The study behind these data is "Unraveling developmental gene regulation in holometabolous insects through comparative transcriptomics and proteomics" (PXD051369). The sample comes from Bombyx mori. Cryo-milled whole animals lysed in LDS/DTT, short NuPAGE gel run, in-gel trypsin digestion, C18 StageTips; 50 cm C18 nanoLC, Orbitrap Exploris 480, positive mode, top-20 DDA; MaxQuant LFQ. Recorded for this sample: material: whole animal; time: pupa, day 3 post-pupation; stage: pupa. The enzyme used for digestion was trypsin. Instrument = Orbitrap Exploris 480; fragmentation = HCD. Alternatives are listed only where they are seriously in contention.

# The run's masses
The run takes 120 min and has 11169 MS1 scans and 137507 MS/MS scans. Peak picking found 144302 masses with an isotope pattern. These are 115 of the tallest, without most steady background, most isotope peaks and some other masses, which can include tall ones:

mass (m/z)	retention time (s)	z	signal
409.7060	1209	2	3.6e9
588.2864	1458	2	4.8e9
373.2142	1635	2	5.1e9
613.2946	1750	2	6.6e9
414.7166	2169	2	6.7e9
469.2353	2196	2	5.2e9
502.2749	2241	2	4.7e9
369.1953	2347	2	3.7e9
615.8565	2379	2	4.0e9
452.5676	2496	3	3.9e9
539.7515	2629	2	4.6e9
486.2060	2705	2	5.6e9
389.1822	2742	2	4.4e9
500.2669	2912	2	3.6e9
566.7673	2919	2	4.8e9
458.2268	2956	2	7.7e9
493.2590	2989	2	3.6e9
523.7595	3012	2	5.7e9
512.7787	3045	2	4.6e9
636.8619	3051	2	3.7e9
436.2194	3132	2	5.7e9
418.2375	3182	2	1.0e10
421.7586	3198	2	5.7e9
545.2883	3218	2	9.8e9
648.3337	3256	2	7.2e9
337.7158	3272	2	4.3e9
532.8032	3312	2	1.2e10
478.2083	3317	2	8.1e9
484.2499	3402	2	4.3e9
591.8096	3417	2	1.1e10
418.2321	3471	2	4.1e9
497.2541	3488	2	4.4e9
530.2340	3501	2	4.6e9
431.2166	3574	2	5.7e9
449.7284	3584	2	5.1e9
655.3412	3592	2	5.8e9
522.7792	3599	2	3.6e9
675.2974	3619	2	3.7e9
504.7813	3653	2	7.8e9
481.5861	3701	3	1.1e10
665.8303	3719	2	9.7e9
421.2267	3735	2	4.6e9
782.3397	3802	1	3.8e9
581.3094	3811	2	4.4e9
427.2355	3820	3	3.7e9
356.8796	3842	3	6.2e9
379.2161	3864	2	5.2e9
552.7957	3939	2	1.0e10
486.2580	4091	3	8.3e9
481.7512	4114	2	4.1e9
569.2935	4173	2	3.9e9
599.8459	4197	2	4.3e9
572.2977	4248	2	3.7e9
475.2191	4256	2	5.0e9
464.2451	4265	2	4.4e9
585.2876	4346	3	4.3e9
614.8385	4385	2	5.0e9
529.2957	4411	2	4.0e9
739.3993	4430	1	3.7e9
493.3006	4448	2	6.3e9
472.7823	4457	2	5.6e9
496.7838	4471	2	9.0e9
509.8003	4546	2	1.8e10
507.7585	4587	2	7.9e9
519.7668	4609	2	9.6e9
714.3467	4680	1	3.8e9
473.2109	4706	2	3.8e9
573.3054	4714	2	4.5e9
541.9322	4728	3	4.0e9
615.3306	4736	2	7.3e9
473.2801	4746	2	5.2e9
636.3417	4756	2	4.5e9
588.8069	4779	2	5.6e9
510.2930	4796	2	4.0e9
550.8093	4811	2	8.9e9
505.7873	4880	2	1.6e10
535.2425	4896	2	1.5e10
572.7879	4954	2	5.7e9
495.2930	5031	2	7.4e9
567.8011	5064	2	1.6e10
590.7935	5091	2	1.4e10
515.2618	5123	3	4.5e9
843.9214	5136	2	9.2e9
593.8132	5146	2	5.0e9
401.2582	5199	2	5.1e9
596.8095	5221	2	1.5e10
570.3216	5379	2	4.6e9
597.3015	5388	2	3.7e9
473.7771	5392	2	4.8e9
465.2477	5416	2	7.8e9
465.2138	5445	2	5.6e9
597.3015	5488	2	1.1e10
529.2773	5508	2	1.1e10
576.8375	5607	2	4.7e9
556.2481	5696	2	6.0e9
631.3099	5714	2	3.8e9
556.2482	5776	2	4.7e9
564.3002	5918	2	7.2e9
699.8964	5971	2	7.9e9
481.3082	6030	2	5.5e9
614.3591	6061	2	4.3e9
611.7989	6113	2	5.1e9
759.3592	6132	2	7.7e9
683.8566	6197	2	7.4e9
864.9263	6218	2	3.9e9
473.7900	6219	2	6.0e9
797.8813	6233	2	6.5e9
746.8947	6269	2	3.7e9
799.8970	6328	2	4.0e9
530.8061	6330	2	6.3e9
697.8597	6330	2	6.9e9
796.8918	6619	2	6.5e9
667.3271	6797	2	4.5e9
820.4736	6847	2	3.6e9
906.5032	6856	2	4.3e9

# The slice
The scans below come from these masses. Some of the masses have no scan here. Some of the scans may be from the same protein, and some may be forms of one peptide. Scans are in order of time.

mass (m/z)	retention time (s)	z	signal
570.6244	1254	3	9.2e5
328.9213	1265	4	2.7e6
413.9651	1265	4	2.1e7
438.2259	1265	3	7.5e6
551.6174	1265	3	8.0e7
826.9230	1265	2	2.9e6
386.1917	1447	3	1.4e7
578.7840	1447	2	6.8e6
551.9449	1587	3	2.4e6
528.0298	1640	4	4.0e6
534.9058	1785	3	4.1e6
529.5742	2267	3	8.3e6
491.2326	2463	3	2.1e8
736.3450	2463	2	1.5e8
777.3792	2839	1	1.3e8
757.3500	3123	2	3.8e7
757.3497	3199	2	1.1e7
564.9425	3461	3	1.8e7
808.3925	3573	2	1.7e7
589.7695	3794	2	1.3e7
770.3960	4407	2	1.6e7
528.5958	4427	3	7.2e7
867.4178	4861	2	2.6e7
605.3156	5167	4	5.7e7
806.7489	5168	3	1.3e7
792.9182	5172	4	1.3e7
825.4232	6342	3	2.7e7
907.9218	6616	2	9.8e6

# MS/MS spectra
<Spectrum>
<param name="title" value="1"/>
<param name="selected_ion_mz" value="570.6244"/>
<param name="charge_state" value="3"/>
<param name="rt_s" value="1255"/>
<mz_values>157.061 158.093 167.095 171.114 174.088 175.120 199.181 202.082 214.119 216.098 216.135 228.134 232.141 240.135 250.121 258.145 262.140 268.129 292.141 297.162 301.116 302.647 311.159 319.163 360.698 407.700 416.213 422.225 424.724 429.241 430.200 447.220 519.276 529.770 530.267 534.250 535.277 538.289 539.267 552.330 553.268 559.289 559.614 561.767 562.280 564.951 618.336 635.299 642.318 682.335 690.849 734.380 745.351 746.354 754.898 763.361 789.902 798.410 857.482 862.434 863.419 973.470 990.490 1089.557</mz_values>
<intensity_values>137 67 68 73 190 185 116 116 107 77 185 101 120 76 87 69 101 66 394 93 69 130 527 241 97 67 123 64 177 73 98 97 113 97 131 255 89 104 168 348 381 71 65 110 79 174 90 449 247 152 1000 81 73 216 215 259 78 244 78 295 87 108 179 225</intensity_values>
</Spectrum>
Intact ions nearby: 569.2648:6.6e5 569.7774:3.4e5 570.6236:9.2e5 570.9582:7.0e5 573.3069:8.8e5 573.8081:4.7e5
Assignments: 262.140 y2 +DK, 319.163 y3 +G, 447.220 y4 +Q, 534.250 y5 +S, 635.299 y6 +T, 763.361 y7 +Q, 862.434 y8 +V, 990.490 y9 +Q, 1089.557 y10 +V, 642.318 y11 2+ +H(cam), 690.849 y12 2+ +P, 754.898 y13 2+ +K, 798.410 y14 2+ +S, 202.082 b2 +NS, 214.119 b4 2+ +KP, 311.159 b5 2+ +H(cam), 360.698 b6 2+ +V, 424.724 b7 2+ +Q, 538.289 b9 2+ +VQ, 430.200 y4-NH3, 745.351 y7-H2O, 973.470 y9-NH3, 682.335 y12-NH3 2+, 789.902 y14-NH3 2+, 302.647 b5-NH3 2+, 416.213 b7-NH3 2+, 529.770 b9-NH3 2+, 174.088 a2, 564.951 prec-NH3 3+, 216.098 int. SQ, 216.135 int. SK, 228.134 int. VQ, 292.141 int. PH(cam), 301.116 int. QGD, 618.336 int. PH(cam)VQV
Peptide call: NSKPH(cam)VQVQTSQGDK 0.90
Source protein: Delta-aminolevulinic acid dehydratase (692373, A0A8R2G9E3)

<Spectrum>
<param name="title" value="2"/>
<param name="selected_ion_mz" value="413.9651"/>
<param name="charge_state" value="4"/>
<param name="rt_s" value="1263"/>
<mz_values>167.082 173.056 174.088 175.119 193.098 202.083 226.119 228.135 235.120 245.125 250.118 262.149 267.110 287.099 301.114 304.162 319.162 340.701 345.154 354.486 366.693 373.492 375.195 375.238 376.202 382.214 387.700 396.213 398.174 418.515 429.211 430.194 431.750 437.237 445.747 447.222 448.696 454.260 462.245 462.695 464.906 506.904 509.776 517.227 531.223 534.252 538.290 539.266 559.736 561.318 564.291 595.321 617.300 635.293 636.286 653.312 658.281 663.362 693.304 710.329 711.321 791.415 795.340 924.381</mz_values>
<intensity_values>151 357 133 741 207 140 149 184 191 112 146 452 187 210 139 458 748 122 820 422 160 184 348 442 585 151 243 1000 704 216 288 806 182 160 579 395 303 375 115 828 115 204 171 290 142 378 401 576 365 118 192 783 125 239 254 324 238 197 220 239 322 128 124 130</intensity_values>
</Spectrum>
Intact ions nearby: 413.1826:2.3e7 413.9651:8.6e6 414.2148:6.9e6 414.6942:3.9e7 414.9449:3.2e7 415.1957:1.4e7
Against scan 1, the neutral mass is about 57.02 Da lighter. Recurring here: scan 1's b2, y3, y4 and y5. Moved by the same mass, divided by the ion's charge: that scan's b7 2+ to 396.213, b9 2+ to 509.776.
Assignments: 319.162 y3 +GDK, 447.222 y4 +Q, 534.252 y5 +S, 202.083 b2 +NS, 564.291 b5 +KPH, 663.362 b6 +V, 791.415 b7 +Q, 396.213 b7 2+, 445.747 b8 2+ +V, 509.776 b9 2+ +Q, 429.211 y4-H2O, 430.194 y4-NH3, 517.227 y5-NH3, 387.700 b7-NH3 2+, 437.237 b8-NH3 2+, 174.088 a2, 301.114 int. QGD, 462.245 int. PHVQ, 561.318 int. PHVQV
Peptide call: NSKPHVQVQTSQGDK 0.99
Source protein: Delta-aminolevulinic acid dehydratase (692373, A0A8R2G9E3)

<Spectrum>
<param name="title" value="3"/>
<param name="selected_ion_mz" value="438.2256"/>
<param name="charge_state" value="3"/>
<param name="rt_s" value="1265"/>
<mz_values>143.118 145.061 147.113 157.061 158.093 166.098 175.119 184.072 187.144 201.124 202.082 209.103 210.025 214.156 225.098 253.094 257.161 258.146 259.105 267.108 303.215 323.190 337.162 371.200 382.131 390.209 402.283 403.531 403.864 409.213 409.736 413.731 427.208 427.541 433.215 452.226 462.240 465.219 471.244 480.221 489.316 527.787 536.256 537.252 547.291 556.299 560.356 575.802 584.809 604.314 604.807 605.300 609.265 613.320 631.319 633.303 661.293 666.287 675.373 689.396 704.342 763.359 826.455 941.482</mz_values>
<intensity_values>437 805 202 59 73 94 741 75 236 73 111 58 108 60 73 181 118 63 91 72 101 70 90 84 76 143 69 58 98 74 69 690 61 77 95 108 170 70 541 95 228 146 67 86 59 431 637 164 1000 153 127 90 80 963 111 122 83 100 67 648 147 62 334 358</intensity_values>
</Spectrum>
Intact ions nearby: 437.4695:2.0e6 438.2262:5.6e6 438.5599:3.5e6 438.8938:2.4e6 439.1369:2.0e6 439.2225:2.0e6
Assignments: 175.119 y1 +R, 303.215 y2 +K, 402.283 y3 +V, 489.316 y4 +S, 560.356 y5 +A, 689.396 y6 +E, 826.455 y7 +H, 413.731 y7 2+, 941.482 y8 +D, 471.244 y8 2+, 527.787 y9 2+ +I, 556.299 y10 2+ +G, 371.200 y10 3+, 584.809 y11 2+ +G, 390.209 y11 3+, 613.320 y12 2+ +G, 409.213 y12 3+, 145.061 b2 +SG, 202.082 b3 +G, 259.105 b4 +G, 158.093 y1-NH3, 462.240 y8-H2O 2+, 547.291 y10-H2O 2+, 575.802 y11-H2O 2+, 604.314 y12-H2O 2+, 604.807 y12-NH3 2+, 184.072 b3-H2O, 225.098 int. DH-CO, 253.094 int. DH, 258.146 int. ASV, 267.108 int. HE
Peptide call: SGGGIDHEASVKR 0.99
Source protein: Delta-aminolevulinic acid dehydratase (692373, A0A8R2G9E3)

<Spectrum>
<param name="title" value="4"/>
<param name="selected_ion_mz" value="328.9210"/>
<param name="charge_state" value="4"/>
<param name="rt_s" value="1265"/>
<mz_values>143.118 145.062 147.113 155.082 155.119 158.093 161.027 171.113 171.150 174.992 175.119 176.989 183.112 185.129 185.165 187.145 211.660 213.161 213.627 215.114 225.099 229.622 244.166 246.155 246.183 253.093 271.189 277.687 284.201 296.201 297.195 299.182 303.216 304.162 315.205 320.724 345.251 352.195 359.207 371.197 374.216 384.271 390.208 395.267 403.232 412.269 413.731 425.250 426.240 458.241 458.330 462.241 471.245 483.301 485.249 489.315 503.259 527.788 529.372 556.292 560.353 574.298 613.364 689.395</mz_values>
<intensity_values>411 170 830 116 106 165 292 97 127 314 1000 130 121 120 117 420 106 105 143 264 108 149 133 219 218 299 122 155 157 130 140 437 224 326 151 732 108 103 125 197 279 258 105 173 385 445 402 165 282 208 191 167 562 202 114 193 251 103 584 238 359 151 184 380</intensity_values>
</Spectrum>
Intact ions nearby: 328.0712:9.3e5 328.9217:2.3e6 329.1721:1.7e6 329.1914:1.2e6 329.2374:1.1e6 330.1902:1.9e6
The same neutral mass as scan 3, in a different charge state and at about the same time. Recurring here: scan 3's y5, y6, y7 2+, y8 2+, y9 2+, y10 2+, y10 3+ and y11 3+.
Assignments: 175.119 y1 +R, 303.216 y2 +K, 489.315 y4 +SV, 560.353 y5 +A, 689.395 y6 +E, 413.731 y7 2+ +H, 471.245 y8 2+ +D, 527.788 y9 2+ +I, 352.195 y9 3+, 556.292 y10 2+ +G, 371.197 y10 3+, 390.208 y11 3+ +G, 145.062 b2 +SG, 158.093 y1-NH3, 384.271 y3-H2O, 462.241 y8-H2O 2+, 297.195 int. SVK-H2O, 315.205 int. SVK
Peptide call: SGGGIDHEASVKR 0.99
Source protein: Delta-aminolevulinic acid dehydratase (692373, A0A8R2G9E3)

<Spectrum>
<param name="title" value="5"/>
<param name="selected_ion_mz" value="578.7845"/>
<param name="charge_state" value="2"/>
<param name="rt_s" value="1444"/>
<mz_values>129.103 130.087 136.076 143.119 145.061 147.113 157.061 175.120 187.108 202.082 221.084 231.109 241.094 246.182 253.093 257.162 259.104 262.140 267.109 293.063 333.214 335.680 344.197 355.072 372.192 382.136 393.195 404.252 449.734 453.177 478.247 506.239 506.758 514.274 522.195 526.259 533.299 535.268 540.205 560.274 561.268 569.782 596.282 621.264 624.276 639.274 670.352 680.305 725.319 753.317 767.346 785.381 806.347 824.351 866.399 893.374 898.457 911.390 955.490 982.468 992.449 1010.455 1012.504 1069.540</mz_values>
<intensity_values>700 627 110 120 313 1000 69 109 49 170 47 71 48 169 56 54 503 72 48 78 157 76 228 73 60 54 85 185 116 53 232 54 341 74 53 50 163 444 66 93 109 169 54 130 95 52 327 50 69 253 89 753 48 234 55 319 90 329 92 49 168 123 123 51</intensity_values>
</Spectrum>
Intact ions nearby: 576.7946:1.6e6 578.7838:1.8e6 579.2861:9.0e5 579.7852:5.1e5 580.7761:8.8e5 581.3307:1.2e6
Compared with scan 4, this peptide measures about 156.10 Da lighter. The peaks in common include scan 4's b2. Shifted by that mass, divided by the ion's charge: scan 4's y2 to 147.113 (y1 here), y4 to 333.214 (y3 here), y5 to 404.252 (y4 here), y6 to 533.299 (y5 here), y7 2+ to 335.680 (y6 2+ here).
Assignments: 147.113 y1 +K, 246.182 y2 +V, 333.214 y3 +S, 404.252 y4 +A, 533.299 y5 +E, 670.352 y6 +H, 335.680 y6 2+, 785.381 y7 +D, 393.195 y7 2+, 898.457 y8 +I, 449.734 y8 2+, 955.490 y9 +G, 478.247 y9 2+, 1012.504 y10 +G, 506.758 y10 2+, 1069.540 y11 +G, 535.268 y11 2+, 145.061 b2 +SG, 202.082 b3 +G, 259.104 b4 +G, 372.192 b5 +I, 624.276 b7 +DH, 753.317 b8 +E, 824.351 b9 +A, 911.390 b10 +S, 1010.455 b11 +V, 129.103 y1-H2O, 130.087 y1-NH3, 526.259 y11-H2O 2+, 241.094 b4-H2O, 806.347 b9-H2O, 893.374 b10-H2O, 992.449 b11-H2O, 231.109 a4, 596.282 a7, 725.319 a8, 982.468 a11, 569.782 prec-H2O 2+, 187.108 int. SV, 253.093 int. DH, 267.109 int. HE, 382.136 int. DHE, 453.177 int. DHEA
Peptide call: SGGGIDHEASVK 0.99
Source protein: Delta-aminolevulinic acid dehydratase (692373, A0A8R2G9E3)

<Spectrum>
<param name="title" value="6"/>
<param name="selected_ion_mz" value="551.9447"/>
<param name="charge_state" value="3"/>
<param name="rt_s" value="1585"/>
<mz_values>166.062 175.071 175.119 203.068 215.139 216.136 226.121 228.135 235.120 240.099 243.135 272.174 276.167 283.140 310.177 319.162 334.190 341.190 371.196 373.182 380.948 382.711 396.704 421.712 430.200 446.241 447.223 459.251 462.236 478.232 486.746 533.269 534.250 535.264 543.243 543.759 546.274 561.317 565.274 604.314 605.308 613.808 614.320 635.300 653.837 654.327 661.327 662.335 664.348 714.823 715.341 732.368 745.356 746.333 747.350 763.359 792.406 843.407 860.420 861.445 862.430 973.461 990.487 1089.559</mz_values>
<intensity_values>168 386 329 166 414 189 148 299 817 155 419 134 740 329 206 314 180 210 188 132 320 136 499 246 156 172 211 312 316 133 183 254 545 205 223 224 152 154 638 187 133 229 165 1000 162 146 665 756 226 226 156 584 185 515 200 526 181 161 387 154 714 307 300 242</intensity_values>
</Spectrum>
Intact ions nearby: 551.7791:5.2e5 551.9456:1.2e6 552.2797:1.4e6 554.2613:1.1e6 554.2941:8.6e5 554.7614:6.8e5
Compared with scan 2, the neutral mass is about 0.98 Da heavier. Shared peaks include that scan's y3, y4 and y5. Shifted by that mass, divided by the ion's charge: that scan's b2 to 203.068, b5 to 565.274, b6 to 664.348, b7 to 792.406, b7 2+ to 396.704.
Assignments: 319.162 y3 +GDK, 447.223 y4 +Q, 534.250 y5 +S, 635.300 y6 +T, 763.359 y7 +Q, 862.430 y8 +V, 990.487 y9 +Q, 1089.559 y10 +V, 613.808 y11 2+ +H, 662.335 y12 2+ +P, 203.068 b2 +N(deam)S, 565.274 b5 +KPH, 283.140 b5 2+, 664.348 b6 +V, 792.406 b7 +Q, 396.704 b7 2+, 446.241 b8 2+ +V, 604.314 b11 2+ +QTS, 430.200 y4-NH3, 745.356 y7-H2O, 746.333 y7-NH3, 373.182 y7-H2O 2+, 973.461 y9-NH3, 486.746 y9-H2O 2+, 605.308 y11-NH3 2+, 175.071 a2, 546.274 prec-NH3 3+, 216.136 int. SK, 228.135 int. VQ, 235.120 int. PH, 334.190 int. PHV, 561.317 int. PHVQV
Peptide call: N(deam)SKPHVQVQTSQGDK 0.95
Source protein: Delta-aminolevulinic acid dehydratase (692373, A0A8R2G9E3)

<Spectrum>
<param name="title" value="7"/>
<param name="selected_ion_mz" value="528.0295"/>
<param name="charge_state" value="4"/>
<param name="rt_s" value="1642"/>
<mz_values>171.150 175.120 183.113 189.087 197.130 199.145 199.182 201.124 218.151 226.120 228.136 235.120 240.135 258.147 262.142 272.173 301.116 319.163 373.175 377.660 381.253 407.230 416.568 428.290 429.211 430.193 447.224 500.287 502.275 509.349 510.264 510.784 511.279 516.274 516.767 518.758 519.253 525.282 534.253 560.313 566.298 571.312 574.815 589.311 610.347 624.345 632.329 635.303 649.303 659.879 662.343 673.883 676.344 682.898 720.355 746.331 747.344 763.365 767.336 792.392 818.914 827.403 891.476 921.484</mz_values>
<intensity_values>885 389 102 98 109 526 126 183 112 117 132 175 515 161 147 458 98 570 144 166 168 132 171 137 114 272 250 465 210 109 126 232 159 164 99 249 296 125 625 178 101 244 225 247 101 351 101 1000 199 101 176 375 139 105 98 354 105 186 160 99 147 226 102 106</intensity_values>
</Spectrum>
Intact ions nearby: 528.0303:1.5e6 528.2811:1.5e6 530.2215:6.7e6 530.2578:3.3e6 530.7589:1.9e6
Compared with scan 6, this peptide measures about 455.28 Da heavier. Recurring here: that scan's y3, y4, y5, y6, y7 and y12 2+. Moved by the same mass, divided by the ion's charge: scan 6's b5 2+ to 510.784 (b9 2+ here), b7 2+ to 624.345 (b11 2+ here), b8 2+ to 673.883 (b12 2+ here).
Assignments: 262.142 y2 +DK, 319.163 y3 +G, 447.224 y4 +Q, 534.253 y5 +S, 635.303 y6 +T, 763.365 y7 +Q, 662.343 y12 2+, 827.403 y15 2+ +N(deam)SK, 891.476 y16 2+ +K, 199.145 b2 +VV, 571.312 b5 +EKN(deam), 510.784 b9 2+, 560.313 b10 2+ +V, 624.345 b11 2+ +Q, 416.568 b11 3+, 673.883 b12 2+ +V, 429.211 y4-H2O, 430.193 y4-NH3, 746.331 y7-NH3, 373.175 y7-H2O 2+, 818.914 y15-NH3 2+, 502.275 b9-NH3 2+, 171.150 a2, 189.087 int. TS, 228.136 int. VQ, 235.120 int. PH, 240.135 int. EK-H2O, 258.147 int. EK, 301.116 int. QGD
Peptide call: VVEKN(deam)SKPHVQVQTSQGDK 0.95
Source protein: Delta-aminolevulinic acid dehydratase (692373, A0A8R2G9E3)

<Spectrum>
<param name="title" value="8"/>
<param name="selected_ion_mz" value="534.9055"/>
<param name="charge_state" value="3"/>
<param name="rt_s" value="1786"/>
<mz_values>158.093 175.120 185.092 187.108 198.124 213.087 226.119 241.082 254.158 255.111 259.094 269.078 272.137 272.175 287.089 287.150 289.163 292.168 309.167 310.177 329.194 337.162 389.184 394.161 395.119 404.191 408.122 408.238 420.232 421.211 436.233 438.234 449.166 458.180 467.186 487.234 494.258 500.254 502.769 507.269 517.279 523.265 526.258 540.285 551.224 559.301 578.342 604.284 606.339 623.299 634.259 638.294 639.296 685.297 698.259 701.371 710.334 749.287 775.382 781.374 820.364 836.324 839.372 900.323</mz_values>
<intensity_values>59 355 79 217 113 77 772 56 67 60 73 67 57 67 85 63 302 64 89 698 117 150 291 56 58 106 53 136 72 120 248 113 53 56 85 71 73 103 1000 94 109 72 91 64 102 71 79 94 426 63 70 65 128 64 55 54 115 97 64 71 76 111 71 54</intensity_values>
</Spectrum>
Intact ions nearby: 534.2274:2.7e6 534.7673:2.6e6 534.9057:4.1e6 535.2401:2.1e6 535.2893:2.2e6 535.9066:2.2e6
Assignments: 175.120 y1 +R, 289.163 y2 +N, 404.191 y3 +D, 551.224 y4 +M(ox), 698.259 y5 +M(ox), 900.323 y7 +SD, 337.162 b4, 436.233 b5 +V, 606.339 b7 +VA, 158.093 y1-NH3, 272.137 y2-NH3, 749.287 y6-CH4SO, 836.324 y7-CH4SO, 309.167 a4, 408.238 a5, 578.342 a7
Peptide call: AGAHVVAPSDM(ox)M(ox)DNR 0.99
Source protein: Delta-aminolevulinic acid dehydratase (692373, A0A8R2G9E3)

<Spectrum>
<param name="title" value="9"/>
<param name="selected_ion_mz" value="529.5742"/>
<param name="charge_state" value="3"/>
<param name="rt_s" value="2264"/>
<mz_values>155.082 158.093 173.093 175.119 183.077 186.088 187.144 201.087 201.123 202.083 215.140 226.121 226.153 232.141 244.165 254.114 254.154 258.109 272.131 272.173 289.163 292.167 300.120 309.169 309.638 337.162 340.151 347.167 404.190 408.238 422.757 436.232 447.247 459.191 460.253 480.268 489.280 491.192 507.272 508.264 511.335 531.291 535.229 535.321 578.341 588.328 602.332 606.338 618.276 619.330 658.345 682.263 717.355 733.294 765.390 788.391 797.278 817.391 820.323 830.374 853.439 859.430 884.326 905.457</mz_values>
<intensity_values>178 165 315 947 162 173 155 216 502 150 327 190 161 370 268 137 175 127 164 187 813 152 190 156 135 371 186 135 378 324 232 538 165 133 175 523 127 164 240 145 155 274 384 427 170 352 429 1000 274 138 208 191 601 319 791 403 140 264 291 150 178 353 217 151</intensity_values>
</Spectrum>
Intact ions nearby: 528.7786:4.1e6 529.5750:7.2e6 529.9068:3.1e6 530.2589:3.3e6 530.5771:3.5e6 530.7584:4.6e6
Against scan 8, the neutral mass is about 15.99 Da lighter. The peaks in common include that scan's b4, b5, b7, y1, y2 and y3. Shifted by that mass: that scan's y4 to 535.229, y5 to 682.263, y7 to 884.326.
Assignments: 175.119 y1 +R, 289.163 y2 +N, 404.190 y3 +D, 535.229 y4 +M, 682.263 y5 +M(ox), 884.326 y7 +SD, 491.192 y8 2+ +P, 337.162 b4, 436.232 b5 +V, 606.338 b7 +VA, 905.457 b10 +PSD, 158.093 y1-NH3, 733.294 y6-CH4SO, 820.323 y7-CH4SO, 459.191 y8-CH4SO 2+, 588.328 b7-H2O, 309.169 a4, 408.238 a5, 578.341 a7, 300.120 int. PSD
Peptide call: AGAHVVAPSDM(ox)MDNR 0.95
Source protein: Delta-aminolevulinic acid dehydratase (692373, A0A8R2G9E3)

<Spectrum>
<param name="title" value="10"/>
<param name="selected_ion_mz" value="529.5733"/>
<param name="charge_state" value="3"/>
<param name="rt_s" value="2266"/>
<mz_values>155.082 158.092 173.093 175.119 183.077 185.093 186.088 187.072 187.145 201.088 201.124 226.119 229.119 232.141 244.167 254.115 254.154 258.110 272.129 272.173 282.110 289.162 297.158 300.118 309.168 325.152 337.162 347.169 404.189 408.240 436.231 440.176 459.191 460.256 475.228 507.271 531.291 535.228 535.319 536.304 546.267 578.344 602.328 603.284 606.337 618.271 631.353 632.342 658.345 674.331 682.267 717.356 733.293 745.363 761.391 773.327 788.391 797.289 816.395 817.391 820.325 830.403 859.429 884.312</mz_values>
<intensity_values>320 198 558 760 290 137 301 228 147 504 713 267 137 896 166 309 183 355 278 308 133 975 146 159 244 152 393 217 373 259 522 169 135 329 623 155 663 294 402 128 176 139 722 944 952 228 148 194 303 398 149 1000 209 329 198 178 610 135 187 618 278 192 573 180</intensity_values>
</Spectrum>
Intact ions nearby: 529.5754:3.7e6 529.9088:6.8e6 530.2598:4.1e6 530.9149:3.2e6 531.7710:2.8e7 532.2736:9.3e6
Same precursor as scan 9 and at about the same time. The peaks in common include scan 9's b4, b5, b7, y1, y2, y3, y4 and y5.
Assignments: 175.119 y1 +R, 289.162 y2 +N, 404.189 y3 +D, 535.228 y4 +M, 682.267 y5 +M(ox), 797.289 y6 +D, 337.162 b4, 436.231 b5 +V, 606.337 b7 +VA, 158.092 y1-NH3, 618.271 y5-CH4SO, 733.293 y6-CH4SO, 820.325 y7-CH4SO, 309.168 a4, 578.344 a7, 282.110 int. PSD-H2O, 300.118 int. PSD
Peptide call: AGAHVVAPSDM(ox)MDNR 0.90; else AGAHVVAPSDMM(ox)DNR 0.10
The site of the modification is ambiguous.
Source protein: Delta-aminolevulinic acid dehydratase (692373, A0A8R2G9E3)

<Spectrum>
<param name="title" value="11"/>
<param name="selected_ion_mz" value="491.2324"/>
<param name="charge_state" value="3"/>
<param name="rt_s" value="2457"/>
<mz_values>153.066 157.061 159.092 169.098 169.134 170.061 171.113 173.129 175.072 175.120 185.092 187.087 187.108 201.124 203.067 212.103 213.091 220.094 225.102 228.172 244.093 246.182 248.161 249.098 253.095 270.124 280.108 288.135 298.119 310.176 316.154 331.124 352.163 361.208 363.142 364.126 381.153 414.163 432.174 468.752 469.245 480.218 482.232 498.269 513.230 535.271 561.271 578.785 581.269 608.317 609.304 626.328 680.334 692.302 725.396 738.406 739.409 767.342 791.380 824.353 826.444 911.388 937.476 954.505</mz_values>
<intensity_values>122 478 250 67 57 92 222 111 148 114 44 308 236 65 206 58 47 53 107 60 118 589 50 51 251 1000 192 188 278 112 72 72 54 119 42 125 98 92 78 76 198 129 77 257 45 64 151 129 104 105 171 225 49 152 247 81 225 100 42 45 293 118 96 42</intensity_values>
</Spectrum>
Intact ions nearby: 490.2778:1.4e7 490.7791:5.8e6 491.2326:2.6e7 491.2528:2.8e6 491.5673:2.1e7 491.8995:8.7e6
Assignments: 246.182 y2 +VK, 361.208 y3 +D, 498.269 y4 +H, 626.328 y5 +Q, 725.396 y6 +V, 826.444 y7 +T, 954.505 y8 +Q, 535.271 y9 2+ +D, 578.785 y10 2+ +S, 228.172 y2-H2O, 608.317 y5-H2O, 609.304 y5-NH3, 937.476 y8-NH3, 468.752 y8-H2O 2+, 469.245 y8-NH3 2+, 298.119 b2-H2O, 288.135 a2, 331.124 int. SDQ, 352.163 int. HDV, 381.153 int. QHD, 432.174 int. SDQT, 480.218 int. VQHD, 159.092 immonium W
Peptide call: EWSDQTVQHDVK 0.99
Source protein: Delta-aminolevulinic acid dehydratase (692373, A0A8R2G9E3)

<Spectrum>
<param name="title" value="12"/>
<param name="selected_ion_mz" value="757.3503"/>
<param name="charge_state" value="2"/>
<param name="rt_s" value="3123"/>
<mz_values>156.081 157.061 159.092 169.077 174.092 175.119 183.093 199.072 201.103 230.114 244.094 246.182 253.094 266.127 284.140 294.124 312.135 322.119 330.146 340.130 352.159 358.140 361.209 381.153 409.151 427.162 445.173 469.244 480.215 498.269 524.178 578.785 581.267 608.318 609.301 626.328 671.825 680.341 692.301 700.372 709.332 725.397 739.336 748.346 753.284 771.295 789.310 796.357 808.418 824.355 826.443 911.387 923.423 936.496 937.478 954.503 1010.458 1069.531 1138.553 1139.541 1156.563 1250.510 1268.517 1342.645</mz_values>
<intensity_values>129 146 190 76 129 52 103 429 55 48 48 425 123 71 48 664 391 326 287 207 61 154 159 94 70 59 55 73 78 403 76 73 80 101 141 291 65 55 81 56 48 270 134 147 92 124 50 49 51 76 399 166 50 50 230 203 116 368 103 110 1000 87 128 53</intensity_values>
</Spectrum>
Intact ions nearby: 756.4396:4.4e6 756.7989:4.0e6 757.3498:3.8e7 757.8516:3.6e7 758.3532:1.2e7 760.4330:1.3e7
Compared with scan 11, this peptide measures about 42.01 Da heavier. Shared peaks include scan 11's y2, y3, y4, y5, y6, y7, y8 and y10 2+.
Assignments: 246.182 y2 +VK, 361.209 y3 +D, 498.269 y4 +H, 626.328 y5 +Q, 725.397 y6 +V, 826.443 y7 +T, 954.503 y8 +Q, 1069.531 y9 +D, 1156.563 y10 +S, 578.785 y10 2+, 1342.645 y11 +W, 671.825 y11 2+, 358.140 b2 +(ac)-EW, 445.173 b3 +S, 789.310 b6 +DQT, 1268.517 b10, 608.318 y5-H2O, 609.301 y5-NH3, 936.496 y8-H2O, 937.478 y8-NH3, 469.244 y8-NH3 2+, 1138.553 y10-H2O, 1139.541 y10-NH3, 340.130 b2-H2O, 427.162 b3-H2O, 771.295 b6-H2O, 1250.510 b10-H2O, 330.146 a2, 748.346 prec-H2O 2+, 230.114 int. QT, 244.094 int. DQ, 253.094 int. HD, 266.127 int. QH, 381.153 int. QHD, 159.092 immonium W
Peptide call: (ac)-EWSDQTVQHDVK 0.85
Source protein: Delta-aminolevulinic acid dehydratase (692373, A0A8R2G9E3)

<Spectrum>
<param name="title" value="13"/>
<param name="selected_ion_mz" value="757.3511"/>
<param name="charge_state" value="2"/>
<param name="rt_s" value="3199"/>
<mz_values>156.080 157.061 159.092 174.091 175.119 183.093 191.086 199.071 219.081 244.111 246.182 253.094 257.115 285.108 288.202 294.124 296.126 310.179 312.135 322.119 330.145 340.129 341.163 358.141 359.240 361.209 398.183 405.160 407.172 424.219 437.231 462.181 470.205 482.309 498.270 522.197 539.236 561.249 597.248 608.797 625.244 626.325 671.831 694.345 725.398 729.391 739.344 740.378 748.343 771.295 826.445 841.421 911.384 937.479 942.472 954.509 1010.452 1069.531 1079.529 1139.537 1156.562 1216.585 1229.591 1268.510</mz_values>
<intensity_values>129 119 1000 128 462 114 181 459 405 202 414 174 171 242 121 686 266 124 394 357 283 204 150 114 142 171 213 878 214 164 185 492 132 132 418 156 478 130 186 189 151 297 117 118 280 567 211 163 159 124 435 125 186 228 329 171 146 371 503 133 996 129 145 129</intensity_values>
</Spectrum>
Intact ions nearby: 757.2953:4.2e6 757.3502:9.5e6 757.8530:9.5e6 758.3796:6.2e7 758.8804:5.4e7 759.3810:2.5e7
The same precursor as scan 12. Shared peaks include scan 12's y4, y5, y6, y7, y8, y9, y10 and y11 2+.
Assignments: 246.182 y2 +VK, 361.209 y3 +D, 498.270 y4 +H, 626.325 y5 +Q, 725.398 y6 +V, 826.445 y7 +T, 954.509 y8 +Q, 1069.531 y9 +D, 1156.562 y10 +S, 671.831 y11 2+ +W, 358.141 b2 +(ac)-EW, 1268.510 b10, 937.479 y8-NH3, 1139.537 y10-NH3, 340.129 b2-H2O, 771.295 b6-H2O, 330.145 a2, 748.343 prec-H2O 2+, 159.092 immonium W
Peptide call: (ac)-EWSDQTVQHDVK 0.55
Source protein: Delta-aminolevulinic acid dehydratase (692373, A0A8R2G9E3), if the peptide is right

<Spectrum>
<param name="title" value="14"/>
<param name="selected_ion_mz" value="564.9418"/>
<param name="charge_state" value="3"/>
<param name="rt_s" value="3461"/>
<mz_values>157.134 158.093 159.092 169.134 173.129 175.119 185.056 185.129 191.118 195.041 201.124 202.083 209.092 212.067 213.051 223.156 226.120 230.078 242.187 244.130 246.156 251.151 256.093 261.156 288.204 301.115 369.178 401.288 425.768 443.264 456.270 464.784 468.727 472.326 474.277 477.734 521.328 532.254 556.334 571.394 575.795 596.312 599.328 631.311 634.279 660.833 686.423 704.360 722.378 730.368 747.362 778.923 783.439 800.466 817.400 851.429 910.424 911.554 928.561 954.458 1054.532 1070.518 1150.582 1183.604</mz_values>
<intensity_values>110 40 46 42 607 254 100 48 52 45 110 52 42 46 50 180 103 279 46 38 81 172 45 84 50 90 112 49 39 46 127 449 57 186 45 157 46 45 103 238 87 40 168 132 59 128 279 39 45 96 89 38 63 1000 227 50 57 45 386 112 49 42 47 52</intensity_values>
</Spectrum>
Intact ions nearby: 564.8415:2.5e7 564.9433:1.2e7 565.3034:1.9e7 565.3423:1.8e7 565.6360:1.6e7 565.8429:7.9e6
Assignments: 175.119 y1 +R, 599.328 y5, 730.368 y6 +M, 817.400 y7 +S, 954.458 y8 +H, 477.734 y8 2+, 1150.582 y10 +PV, 575.795 y10 2+, 230.078 b2 +DN, 301.115 b3 +A, 158.093 y1-NH3, 468.727 y8-H2O 2+, 631.311 y11-H2O 2+, 212.067 b2-H2O, 213.051 b2-NH3, 202.083 a2
Peptide call: DNAIEPVHSMPNVNR 0.99
Source protein: Delta-aminolevulinic acid dehydratase (692373, A0A8R2G9E3)
Probably mixed in: SLKNDVALLR (2+, m/z 564.84): 201.124 b2, 288.204 y2, 401.288 y3, 443.264 b4, 472.326 y4, 571.394 y5, 686.423 y6, 800.466 y7, 928.561 y8

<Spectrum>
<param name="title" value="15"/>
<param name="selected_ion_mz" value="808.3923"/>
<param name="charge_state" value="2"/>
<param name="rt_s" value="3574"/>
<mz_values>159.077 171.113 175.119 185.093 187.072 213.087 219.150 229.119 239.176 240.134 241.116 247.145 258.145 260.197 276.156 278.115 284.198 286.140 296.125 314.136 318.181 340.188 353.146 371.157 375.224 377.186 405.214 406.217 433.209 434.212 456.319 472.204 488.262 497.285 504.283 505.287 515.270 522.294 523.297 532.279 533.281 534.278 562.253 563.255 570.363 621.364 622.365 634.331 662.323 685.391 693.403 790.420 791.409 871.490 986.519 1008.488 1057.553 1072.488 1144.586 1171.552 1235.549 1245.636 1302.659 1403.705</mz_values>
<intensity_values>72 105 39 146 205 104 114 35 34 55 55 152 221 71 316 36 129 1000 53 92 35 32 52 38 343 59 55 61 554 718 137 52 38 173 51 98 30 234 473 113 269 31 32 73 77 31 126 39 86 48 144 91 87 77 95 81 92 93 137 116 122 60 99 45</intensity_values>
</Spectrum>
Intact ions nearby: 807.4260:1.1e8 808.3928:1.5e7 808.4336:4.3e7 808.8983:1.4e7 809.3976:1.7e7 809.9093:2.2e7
Assignments: 260.197 y2 +IK, 456.319 y4 +PV, 570.363 y5 +N, 685.391 y6 +D, 871.490 y8 +SV, 986.519 y9 +D, 1057.553 y10 +A, 1144.586 y11 +S, 1245.636 y12 +T, 1302.659 y13 +G, 1403.705 y14 +T, 213.087 b2 +DP, 314.136 b3 +T, 371.157 b4 +G, 472.204 b5 +T, 296.125 b3-H2O, 353.146 b4-H2O, 185.093 a2, 286.140 a3
Peptide call: DPTGTSADSVDNPVIK 0.99
Source protein: Delta-aminolevulinic acid dehydratase (692373, A0A8R2G9E3)

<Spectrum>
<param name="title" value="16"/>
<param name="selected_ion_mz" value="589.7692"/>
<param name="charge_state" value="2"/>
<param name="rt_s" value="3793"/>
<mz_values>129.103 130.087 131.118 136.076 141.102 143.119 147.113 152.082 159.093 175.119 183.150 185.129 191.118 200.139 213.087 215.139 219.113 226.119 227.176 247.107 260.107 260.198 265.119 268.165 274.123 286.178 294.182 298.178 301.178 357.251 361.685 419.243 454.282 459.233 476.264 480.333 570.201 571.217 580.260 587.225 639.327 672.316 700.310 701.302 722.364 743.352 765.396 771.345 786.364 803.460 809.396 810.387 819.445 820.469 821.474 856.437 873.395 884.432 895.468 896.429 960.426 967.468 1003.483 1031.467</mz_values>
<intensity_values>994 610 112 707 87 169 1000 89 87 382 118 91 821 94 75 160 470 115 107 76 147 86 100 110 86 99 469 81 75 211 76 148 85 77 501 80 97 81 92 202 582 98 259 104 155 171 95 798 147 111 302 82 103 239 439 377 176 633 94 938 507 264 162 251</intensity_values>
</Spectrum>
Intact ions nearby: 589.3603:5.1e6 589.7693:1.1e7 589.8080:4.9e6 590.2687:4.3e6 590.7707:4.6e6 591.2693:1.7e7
Assignments: 175.119 y1 +R, 419.243 y3 +PF, 476.264 y4 +G, 639.327 y5 +Y, 786.364 y6 +M(ox), 873.395 y7 +S, 960.426 y8 +S, 1031.467 y9 +A, 219.113 b2 +FA, 459.233 y4-NH3, 722.364 y6-CH4SO, 809.396 y7-CH4SO, 896.429 y8-CH4SO, 967.468 y9-CH4SO, 191.118 a2, 136.076 immonium Y
Peptide call: FASSM(ox)YGPFR 0.99
Source protein: Delta-aminolevulinic acid dehydratase (692373, A0A8R2G9E3)

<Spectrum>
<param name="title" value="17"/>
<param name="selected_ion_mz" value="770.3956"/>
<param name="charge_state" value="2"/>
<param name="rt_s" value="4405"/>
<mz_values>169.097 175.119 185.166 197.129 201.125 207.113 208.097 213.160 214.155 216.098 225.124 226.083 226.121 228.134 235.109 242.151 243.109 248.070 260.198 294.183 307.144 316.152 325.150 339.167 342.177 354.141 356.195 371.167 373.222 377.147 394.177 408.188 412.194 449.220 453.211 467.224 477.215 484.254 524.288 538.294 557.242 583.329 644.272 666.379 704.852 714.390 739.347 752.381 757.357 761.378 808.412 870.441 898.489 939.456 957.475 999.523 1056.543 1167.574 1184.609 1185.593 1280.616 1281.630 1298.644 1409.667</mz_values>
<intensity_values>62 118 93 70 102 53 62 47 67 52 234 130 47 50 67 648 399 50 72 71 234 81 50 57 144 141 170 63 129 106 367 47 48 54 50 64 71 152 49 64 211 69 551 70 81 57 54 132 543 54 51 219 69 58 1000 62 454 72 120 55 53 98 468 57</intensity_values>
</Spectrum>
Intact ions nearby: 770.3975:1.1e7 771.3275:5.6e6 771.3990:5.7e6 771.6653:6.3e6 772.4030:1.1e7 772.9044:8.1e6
Assignments: 307.144 y2 +C(cam)K, 394.177 y3 +S, 557.242 y4 +Y, 644.272 y5 +S, 757.357 y6 +L, 870.441 y7 +I, 957.475 y8 +S, 1056.543 y9 +V, 1184.609 y10 +Q, 1298.644 y11 +N, 242.151 b2 +LQ, 356.195 b3 +N, 484.254 b4 +Q, 377.147 y3-NH3, 739.347 y6-H2O, 939.456 y8-H2O, 1167.574 y10-NH3, 1281.630 y11-NH3, 1409.667 y12-NH3, 704.852 y12-H2O 2+, 225.124 b2-NH3, 339.167 b3-NH3, 467.224 b4-NH3, 214.155 a2, 201.125 int. SI, 228.134 int. QV, 243.109 int. QN, 248.070 int. SC(cam), 342.177 int. NQV, 371.167 int. QNQ
Peptide call: LQNQVSILSYSC(cam)K 0.99
Source protein: Delta-aminolevulinic acid dehydratase (692373, A0A8R2G9E3)

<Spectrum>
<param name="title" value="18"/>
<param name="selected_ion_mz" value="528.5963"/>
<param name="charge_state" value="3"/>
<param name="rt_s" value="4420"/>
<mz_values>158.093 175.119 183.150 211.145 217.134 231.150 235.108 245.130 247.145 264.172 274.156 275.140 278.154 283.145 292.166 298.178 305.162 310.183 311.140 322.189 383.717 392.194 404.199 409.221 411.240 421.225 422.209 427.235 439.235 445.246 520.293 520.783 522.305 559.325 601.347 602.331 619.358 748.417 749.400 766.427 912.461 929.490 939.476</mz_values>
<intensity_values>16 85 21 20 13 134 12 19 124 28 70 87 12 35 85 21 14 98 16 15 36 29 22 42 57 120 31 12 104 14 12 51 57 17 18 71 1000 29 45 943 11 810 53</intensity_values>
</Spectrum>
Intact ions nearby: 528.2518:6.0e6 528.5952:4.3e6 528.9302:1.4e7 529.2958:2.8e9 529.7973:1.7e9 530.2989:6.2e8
Assignments: 175.119 y1 +R, 158.093 y1-NH3
Peptide call: ITPSYVAFTQDGER 0.60
Source protein: Delta-aminolevulinic acid dehydratase (692373, A0A8R2G9E3), if the peptide is right
Probably mixed in: KYFPLSFR (2+, m/z 529.30): 292.166 b2, 322.189 y2, 409.221 y3, 439.235 b3, 522.305 y4, 619.358 y5, 766.427 y6, 929.490 y7

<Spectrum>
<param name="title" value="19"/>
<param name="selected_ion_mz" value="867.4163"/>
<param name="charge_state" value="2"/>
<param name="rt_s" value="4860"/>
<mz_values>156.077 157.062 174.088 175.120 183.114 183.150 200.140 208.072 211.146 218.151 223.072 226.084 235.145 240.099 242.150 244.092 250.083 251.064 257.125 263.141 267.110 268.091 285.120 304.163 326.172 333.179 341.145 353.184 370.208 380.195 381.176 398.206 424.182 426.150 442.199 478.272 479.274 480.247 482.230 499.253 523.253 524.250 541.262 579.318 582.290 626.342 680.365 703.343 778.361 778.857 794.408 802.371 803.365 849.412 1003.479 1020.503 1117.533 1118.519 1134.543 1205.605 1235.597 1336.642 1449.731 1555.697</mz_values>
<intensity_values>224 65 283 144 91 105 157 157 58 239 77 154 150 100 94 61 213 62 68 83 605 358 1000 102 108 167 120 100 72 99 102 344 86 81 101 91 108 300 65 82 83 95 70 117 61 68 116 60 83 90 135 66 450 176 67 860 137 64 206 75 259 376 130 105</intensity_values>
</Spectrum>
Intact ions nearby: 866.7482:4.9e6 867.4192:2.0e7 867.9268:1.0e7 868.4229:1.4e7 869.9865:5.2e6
Assignments: 218.151 y2 +AK, 333.179 y3 +D, 480.247 y4 +F, 579.318 y5 +V, 680.365 y6 +T, 794.408 y7 +N, 1020.503 y9 +PE, 1134.543 y10 +N, 1235.597 y11 +T, 1336.642 y12 +T, 1449.731 y13 +L, 157.062 b1 +(ac)-N, 285.120 b2 +Q, 398.206 b3 +L, 499.253 b4 +T, 200.140 y2-H2O, 1003.479 y9-NH3, 267.110 b2-H2O, 268.091 b2-NH3, 380.195 b3-H2O, 381.176 b3-NH3, 482.230 b4-NH3, 582.290 b5-H2O, 257.125 a2, 370.208 a3, 226.084 int. EN-H2O, 242.150 int. QL, 244.092 int. EN, 341.145 int. NPE, 541.262 int. PENTV
Peptide call: (ac)-NQLTTNPENTVFDAK 0.70
Source protein: Delta-aminolevulinic acid dehydratase (692373, A0A8R2G9E3), if the peptide is right

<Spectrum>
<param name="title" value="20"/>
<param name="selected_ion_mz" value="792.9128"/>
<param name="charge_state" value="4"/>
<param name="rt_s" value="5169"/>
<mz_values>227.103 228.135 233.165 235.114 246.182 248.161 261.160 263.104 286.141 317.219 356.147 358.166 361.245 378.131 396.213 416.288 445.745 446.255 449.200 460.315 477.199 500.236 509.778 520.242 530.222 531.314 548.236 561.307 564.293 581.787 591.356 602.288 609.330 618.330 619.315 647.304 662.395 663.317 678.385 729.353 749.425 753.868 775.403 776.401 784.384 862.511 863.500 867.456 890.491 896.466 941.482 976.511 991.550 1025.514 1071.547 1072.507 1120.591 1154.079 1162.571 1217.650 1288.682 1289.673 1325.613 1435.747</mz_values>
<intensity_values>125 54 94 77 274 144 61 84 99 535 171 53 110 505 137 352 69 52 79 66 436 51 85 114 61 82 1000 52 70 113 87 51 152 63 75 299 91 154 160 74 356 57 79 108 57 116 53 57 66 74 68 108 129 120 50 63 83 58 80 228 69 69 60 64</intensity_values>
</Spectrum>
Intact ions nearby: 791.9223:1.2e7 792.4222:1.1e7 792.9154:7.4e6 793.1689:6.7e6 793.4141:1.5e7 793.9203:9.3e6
Against scan 2, this peptide measures about 1515.79 Da heavier. Recurring here: scan 2's b5, b7 2+, b8 2+ and b9 2+.
Assignments: 248.161 y2 +TK, 361.245 y3 +L, 460.315 y4 +V, 591.356 y5 +M, 662.395 y6 +A, 749.425 y7 +S, 862.511 y8 +I, 991.550 y9 +E, 1120.591 y10 +E, 1217.650 y11 +P, 609.330 y11 2+, 1288.682 y12 +A, 1435.747 y13 +F, 564.293 b5, 396.213 b7 2+ +VQ, 890.491 b8 +V, 445.745 b8 2+, 509.778 b9 2+ +Q, 753.868 b14 2+, 867.456 b16 2+ +KV, 976.511 b18 2+ +FA, 1154.079 b21 2+ +PEE, 1289.673 b24 2+ +ISA, 356.147 int. PEE
Peptide call: NSKPHVQVQTSQGDKVFAPEEISAMVLTK 0.99
Source protein: Delta-aminolevulinic acid dehydratase (692373, A0A8R2G9E3)

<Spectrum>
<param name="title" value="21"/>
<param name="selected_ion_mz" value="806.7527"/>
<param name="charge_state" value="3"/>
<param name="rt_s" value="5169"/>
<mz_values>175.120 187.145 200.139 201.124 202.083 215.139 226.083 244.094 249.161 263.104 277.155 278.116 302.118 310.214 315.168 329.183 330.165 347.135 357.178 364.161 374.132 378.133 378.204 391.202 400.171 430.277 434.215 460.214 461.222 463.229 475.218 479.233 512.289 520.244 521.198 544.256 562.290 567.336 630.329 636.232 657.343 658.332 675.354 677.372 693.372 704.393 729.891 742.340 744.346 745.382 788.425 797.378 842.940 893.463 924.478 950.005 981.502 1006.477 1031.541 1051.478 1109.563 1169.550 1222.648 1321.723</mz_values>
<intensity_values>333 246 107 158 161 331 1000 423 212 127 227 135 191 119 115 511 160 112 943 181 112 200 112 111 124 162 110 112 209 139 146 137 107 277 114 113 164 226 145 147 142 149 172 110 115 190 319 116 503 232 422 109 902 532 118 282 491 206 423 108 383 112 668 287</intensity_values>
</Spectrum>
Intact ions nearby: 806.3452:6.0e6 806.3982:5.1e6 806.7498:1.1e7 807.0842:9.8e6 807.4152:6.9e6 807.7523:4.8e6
Assignments: 175.120 y1 +R, 430.277 y4 +AAL, 567.336 y5 +H, 704.393 y6 +H, 924.478 y8 +GY, 981.502 y9 +G, 1109.563 y10 +Q, 1222.648 y11 +L, 1321.723 y12 +V, 729.891 y13 2+ +H, 842.940 y15 2+ +PE, 893.463 y16 2+ +T, 950.005 y17 2+ +L, 1031.541 y18 2+ +Y, 244.094 b2 +(ac)-SN, 357.178 b3 +L, 520.244 b4 +Y, 226.083 b2-H2O, 329.183 a3, 249.161 int. LY-CO, 277.155 int. LY, 278.116 int. GGY, 364.161 int. PEH, 378.204 int. YLT, 391.202 int. NLY, 463.229 int. PEHV
Peptide call: (ac)-SNLYLTPEHVLQGGYHHAALR 0.99
Source protein: Delta-aminolevulinic acid dehydratase (692373, A0A8R2G9E3)
Probably mixed in: TIDLYYVPGSAPC(cam)R (2+, m/z 806.40): 215.139 b2, 330.165 b3, 744.346 y7, 1006.477 y9, 1169.550 y10

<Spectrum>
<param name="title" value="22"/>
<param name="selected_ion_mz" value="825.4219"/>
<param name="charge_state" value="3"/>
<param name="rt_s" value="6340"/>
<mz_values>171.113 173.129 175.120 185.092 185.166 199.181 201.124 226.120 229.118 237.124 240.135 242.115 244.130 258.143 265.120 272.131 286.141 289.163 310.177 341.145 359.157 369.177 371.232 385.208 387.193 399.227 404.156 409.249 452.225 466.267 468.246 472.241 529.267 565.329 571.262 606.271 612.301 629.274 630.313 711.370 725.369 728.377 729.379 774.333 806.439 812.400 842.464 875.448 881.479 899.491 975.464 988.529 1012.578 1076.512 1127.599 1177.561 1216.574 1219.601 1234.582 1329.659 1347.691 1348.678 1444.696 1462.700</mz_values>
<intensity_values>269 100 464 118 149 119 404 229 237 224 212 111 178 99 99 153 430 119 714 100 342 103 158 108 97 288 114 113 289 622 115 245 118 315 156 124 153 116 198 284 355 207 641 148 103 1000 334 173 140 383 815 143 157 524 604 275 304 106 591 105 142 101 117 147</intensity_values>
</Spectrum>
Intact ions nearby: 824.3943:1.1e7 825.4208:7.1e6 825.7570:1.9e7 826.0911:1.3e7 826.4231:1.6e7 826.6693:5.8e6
Assignments: 310.177 y2 +YK, 409.249 y3 +V, 466.267 y4 +G, 725.369 y6 +C(cam)V, 812.400 y7 +S, 975.464 y8 +Y, 1076.512 y9 +T, 1177.561 y10 +T, 1234.582 y11 +G, 1462.700 y13 +DL, 244.130 b2 +DK, 359.157 b3 +D, 472.241 b4 +I, 529.267 b5 +G, 630.313 b6 +T, 729.379 b7 +V, 842.464 b8 +I, 899.491 b9 +G, 1012.578 b10 +I, 1127.599 b11 +D, 875.448 b17 2+, 1216.574 y11-H2O, 1329.659 y12-H2O, 226.120 b2-H2O, 341.145 b3-H2O, 612.301 b6-H2O, 711.370 b7-H2O, 881.479 b9-H2O, 171.113 int. IG, 173.129 int. TV-CO, 201.124 int. TV, 229.118 int. DI, 237.124 int. TY-CO, 240.135 int. GTV-H2O, 258.143 int. GTV, 265.120 int. TY, 286.141 int. DIG, 371.232 int. IGTV, 399.227 int. IGID
Peptide call: DKDIGTVIGIDLGTTYSC(cam)VGVYK 0.99
Source protein: Delta-aminolevulinic acid dehydratase (692373, A0A8R2G9E3)

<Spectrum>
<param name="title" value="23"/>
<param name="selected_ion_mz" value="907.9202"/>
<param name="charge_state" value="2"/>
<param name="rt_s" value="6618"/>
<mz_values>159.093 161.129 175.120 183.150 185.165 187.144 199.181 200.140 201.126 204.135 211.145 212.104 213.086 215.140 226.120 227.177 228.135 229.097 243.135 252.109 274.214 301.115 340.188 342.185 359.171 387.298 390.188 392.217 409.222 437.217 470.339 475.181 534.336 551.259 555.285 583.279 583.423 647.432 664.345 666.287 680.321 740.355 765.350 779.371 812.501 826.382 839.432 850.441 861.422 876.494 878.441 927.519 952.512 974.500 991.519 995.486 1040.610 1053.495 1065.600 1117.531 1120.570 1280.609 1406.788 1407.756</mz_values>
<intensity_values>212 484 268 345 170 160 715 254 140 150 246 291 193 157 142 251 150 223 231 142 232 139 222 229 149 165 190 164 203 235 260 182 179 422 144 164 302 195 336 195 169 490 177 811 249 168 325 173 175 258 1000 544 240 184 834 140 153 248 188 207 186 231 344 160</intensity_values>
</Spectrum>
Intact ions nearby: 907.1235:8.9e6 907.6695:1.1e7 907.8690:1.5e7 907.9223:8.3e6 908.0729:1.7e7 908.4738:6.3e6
Assignments: 175.120 y1 +R, 680.321 y5, 1053.495 y8 +MEI, 1280.609 y10 +NL
Peptide call: ASM(ox)QTNLMEILTC(cam)MR 0.90
Source protein: Delta-aminolevulinic acid dehydratase (692373, A0A8R2G9E3)
Probably mixed in: LLPLELHYQFHDFHSPQLEDPDFDAKPMILLVGQYSTGK (5+, m/z 908.66): 204.135 y2, 227.177 b2, 392.217 y4, 740.355 y7, 952.512 y9, 1065.600 y10

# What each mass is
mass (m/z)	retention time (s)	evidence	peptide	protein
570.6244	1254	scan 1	NSKPH(cam)VQVQTSQGDK	Delta-aminolevulinic acid dehydratase (A0A8R2G9E3)
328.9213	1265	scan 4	SGGGIDHEASVKR	Delta-aminolevulinic acid dehydratase (A0A8R2G9E3)
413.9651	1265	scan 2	NSKPHVQVQTSQGDK	Delta-aminolevulinic acid dehydratase (A0A8R2G9E3)
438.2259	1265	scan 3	SGGGIDHEASVKR	Delta-aminolevulinic acid dehydratase (A0A8R2G9E3)
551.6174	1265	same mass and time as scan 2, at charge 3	NSKPHVQVQTSQGDK	Delta-aminolevulinic acid dehydratase (A0A8R2G9E3)
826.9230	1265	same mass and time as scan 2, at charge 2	NSKPHVQVQTSQGDK	Delta-aminolevulinic acid dehydratase (A0A8R2G9E3)
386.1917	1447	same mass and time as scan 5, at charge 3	SGGGIDHEASVK	Delta-aminolevulinic acid dehydratase (A0A8R2G9E3)
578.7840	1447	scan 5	SGGGIDHEASVK	Delta-aminolevulinic acid dehydratase (A0A8R2G9E3)
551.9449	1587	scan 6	N(deam)SKPHVQVQTSQGDK	Delta-aminolevulinic acid dehydratase (A0A8R2G9E3)
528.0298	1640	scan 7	VVEKN(deam)SKPHVQVQTSQGDK	Delta-aminolevulinic acid dehydratase (A0A8R2G9E3)
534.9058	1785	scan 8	AGAHVVAPSDM(ox)M(ox)DNR	Delta-aminolevulinic acid dehydratase (A0A8R2G9E3)
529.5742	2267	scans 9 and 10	AGAHVVAPSDM(ox)MDNR	Delta-aminolevulinic acid dehydratase (A0A8R2G9E3)
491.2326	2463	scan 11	EWSDQTVQHDVK	Delta-aminolevulinic acid dehydratase (A0A8R2G9E3)
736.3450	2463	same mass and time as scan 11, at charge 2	EWSDQTVQHDVK	Delta-aminolevulinic acid dehydratase (A0A8R2G9E3)
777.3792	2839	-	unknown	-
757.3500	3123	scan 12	(ac)-EWSDQTVQHDVK	Delta-aminolevulinic acid dehydratase (A0A8R2G9E3)
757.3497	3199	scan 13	(ac)-EWSDQTVQHDVK (uncertain)	Delta-aminolevulinic acid dehydratase (A0A8R2G9E3), if the peptide is right
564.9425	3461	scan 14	DNAIEPVHSMPNVNR	Delta-aminolevulinic acid dehydratase (A0A8R2G9E3)
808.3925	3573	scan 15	DPTGTSADSVDNPVIK	Delta-aminolevulinic acid dehydratase (A0A8R2G9E3)
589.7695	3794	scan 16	FASSM(ox)YGPFR	Delta-aminolevulinic acid dehydratase (A0A8R2G9E3)
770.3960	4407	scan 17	LQNQVSILSYSC(cam)K	Delta-aminolevulinic acid dehydratase (A0A8R2G9E3)
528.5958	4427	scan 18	ITPSYVAFTQDGER (uncertain)	Delta-aminolevulinic acid dehydratase (A0A8R2G9E3), if the peptide is right
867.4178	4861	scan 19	(ac)-NQLTTNPENTVFDAK (uncertain)	Delta-aminolevulinic acid dehydratase (A0A8R2G9E3), if the peptide is right
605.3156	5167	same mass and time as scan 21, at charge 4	(ac)-SNLYLTPEHVLQGGYHHAALR	Delta-aminolevulinic acid dehydratase (A0A8R2G9E3)
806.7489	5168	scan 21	(ac)-SNLYLTPEHVLQGGYHHAALR	Delta-aminolevulinic acid dehydratase (A0A8R2G9E3)
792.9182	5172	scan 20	NSKPHVQVQTSQGDKVFAPEEISAMVLTK	Delta-aminolevulinic acid dehydratase (A0A8R2G9E3)
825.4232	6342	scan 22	DKDIGTVIGIDLGTTYSC(cam)VGVYK	Delta-aminolevulinic acid dehydratase (A0A8R2G9E3)
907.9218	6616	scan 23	ASM(ox)QTNLMEILTC(cam)MR	Delta-aminolevulinic acid dehydratase (A0A8R2G9E3)

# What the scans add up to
- Scans 1, 2, 3, 4, 5, 6, 7, 8, 9, 10, 11, 12, 14, 15, 16, 17, 20, 21, 22 and 23: 14 peptides of Delta-aminolevulinic acid dehydratase (692373, A0A8R2G9E3). These scans cover residues 2-22, 46-60, 93-108, 142-154, 165-179, 192-214, 297-311, 329-351, 407-418 and 424-456 of its 960 residues. Scans 13, 18 and 19 may belong here too.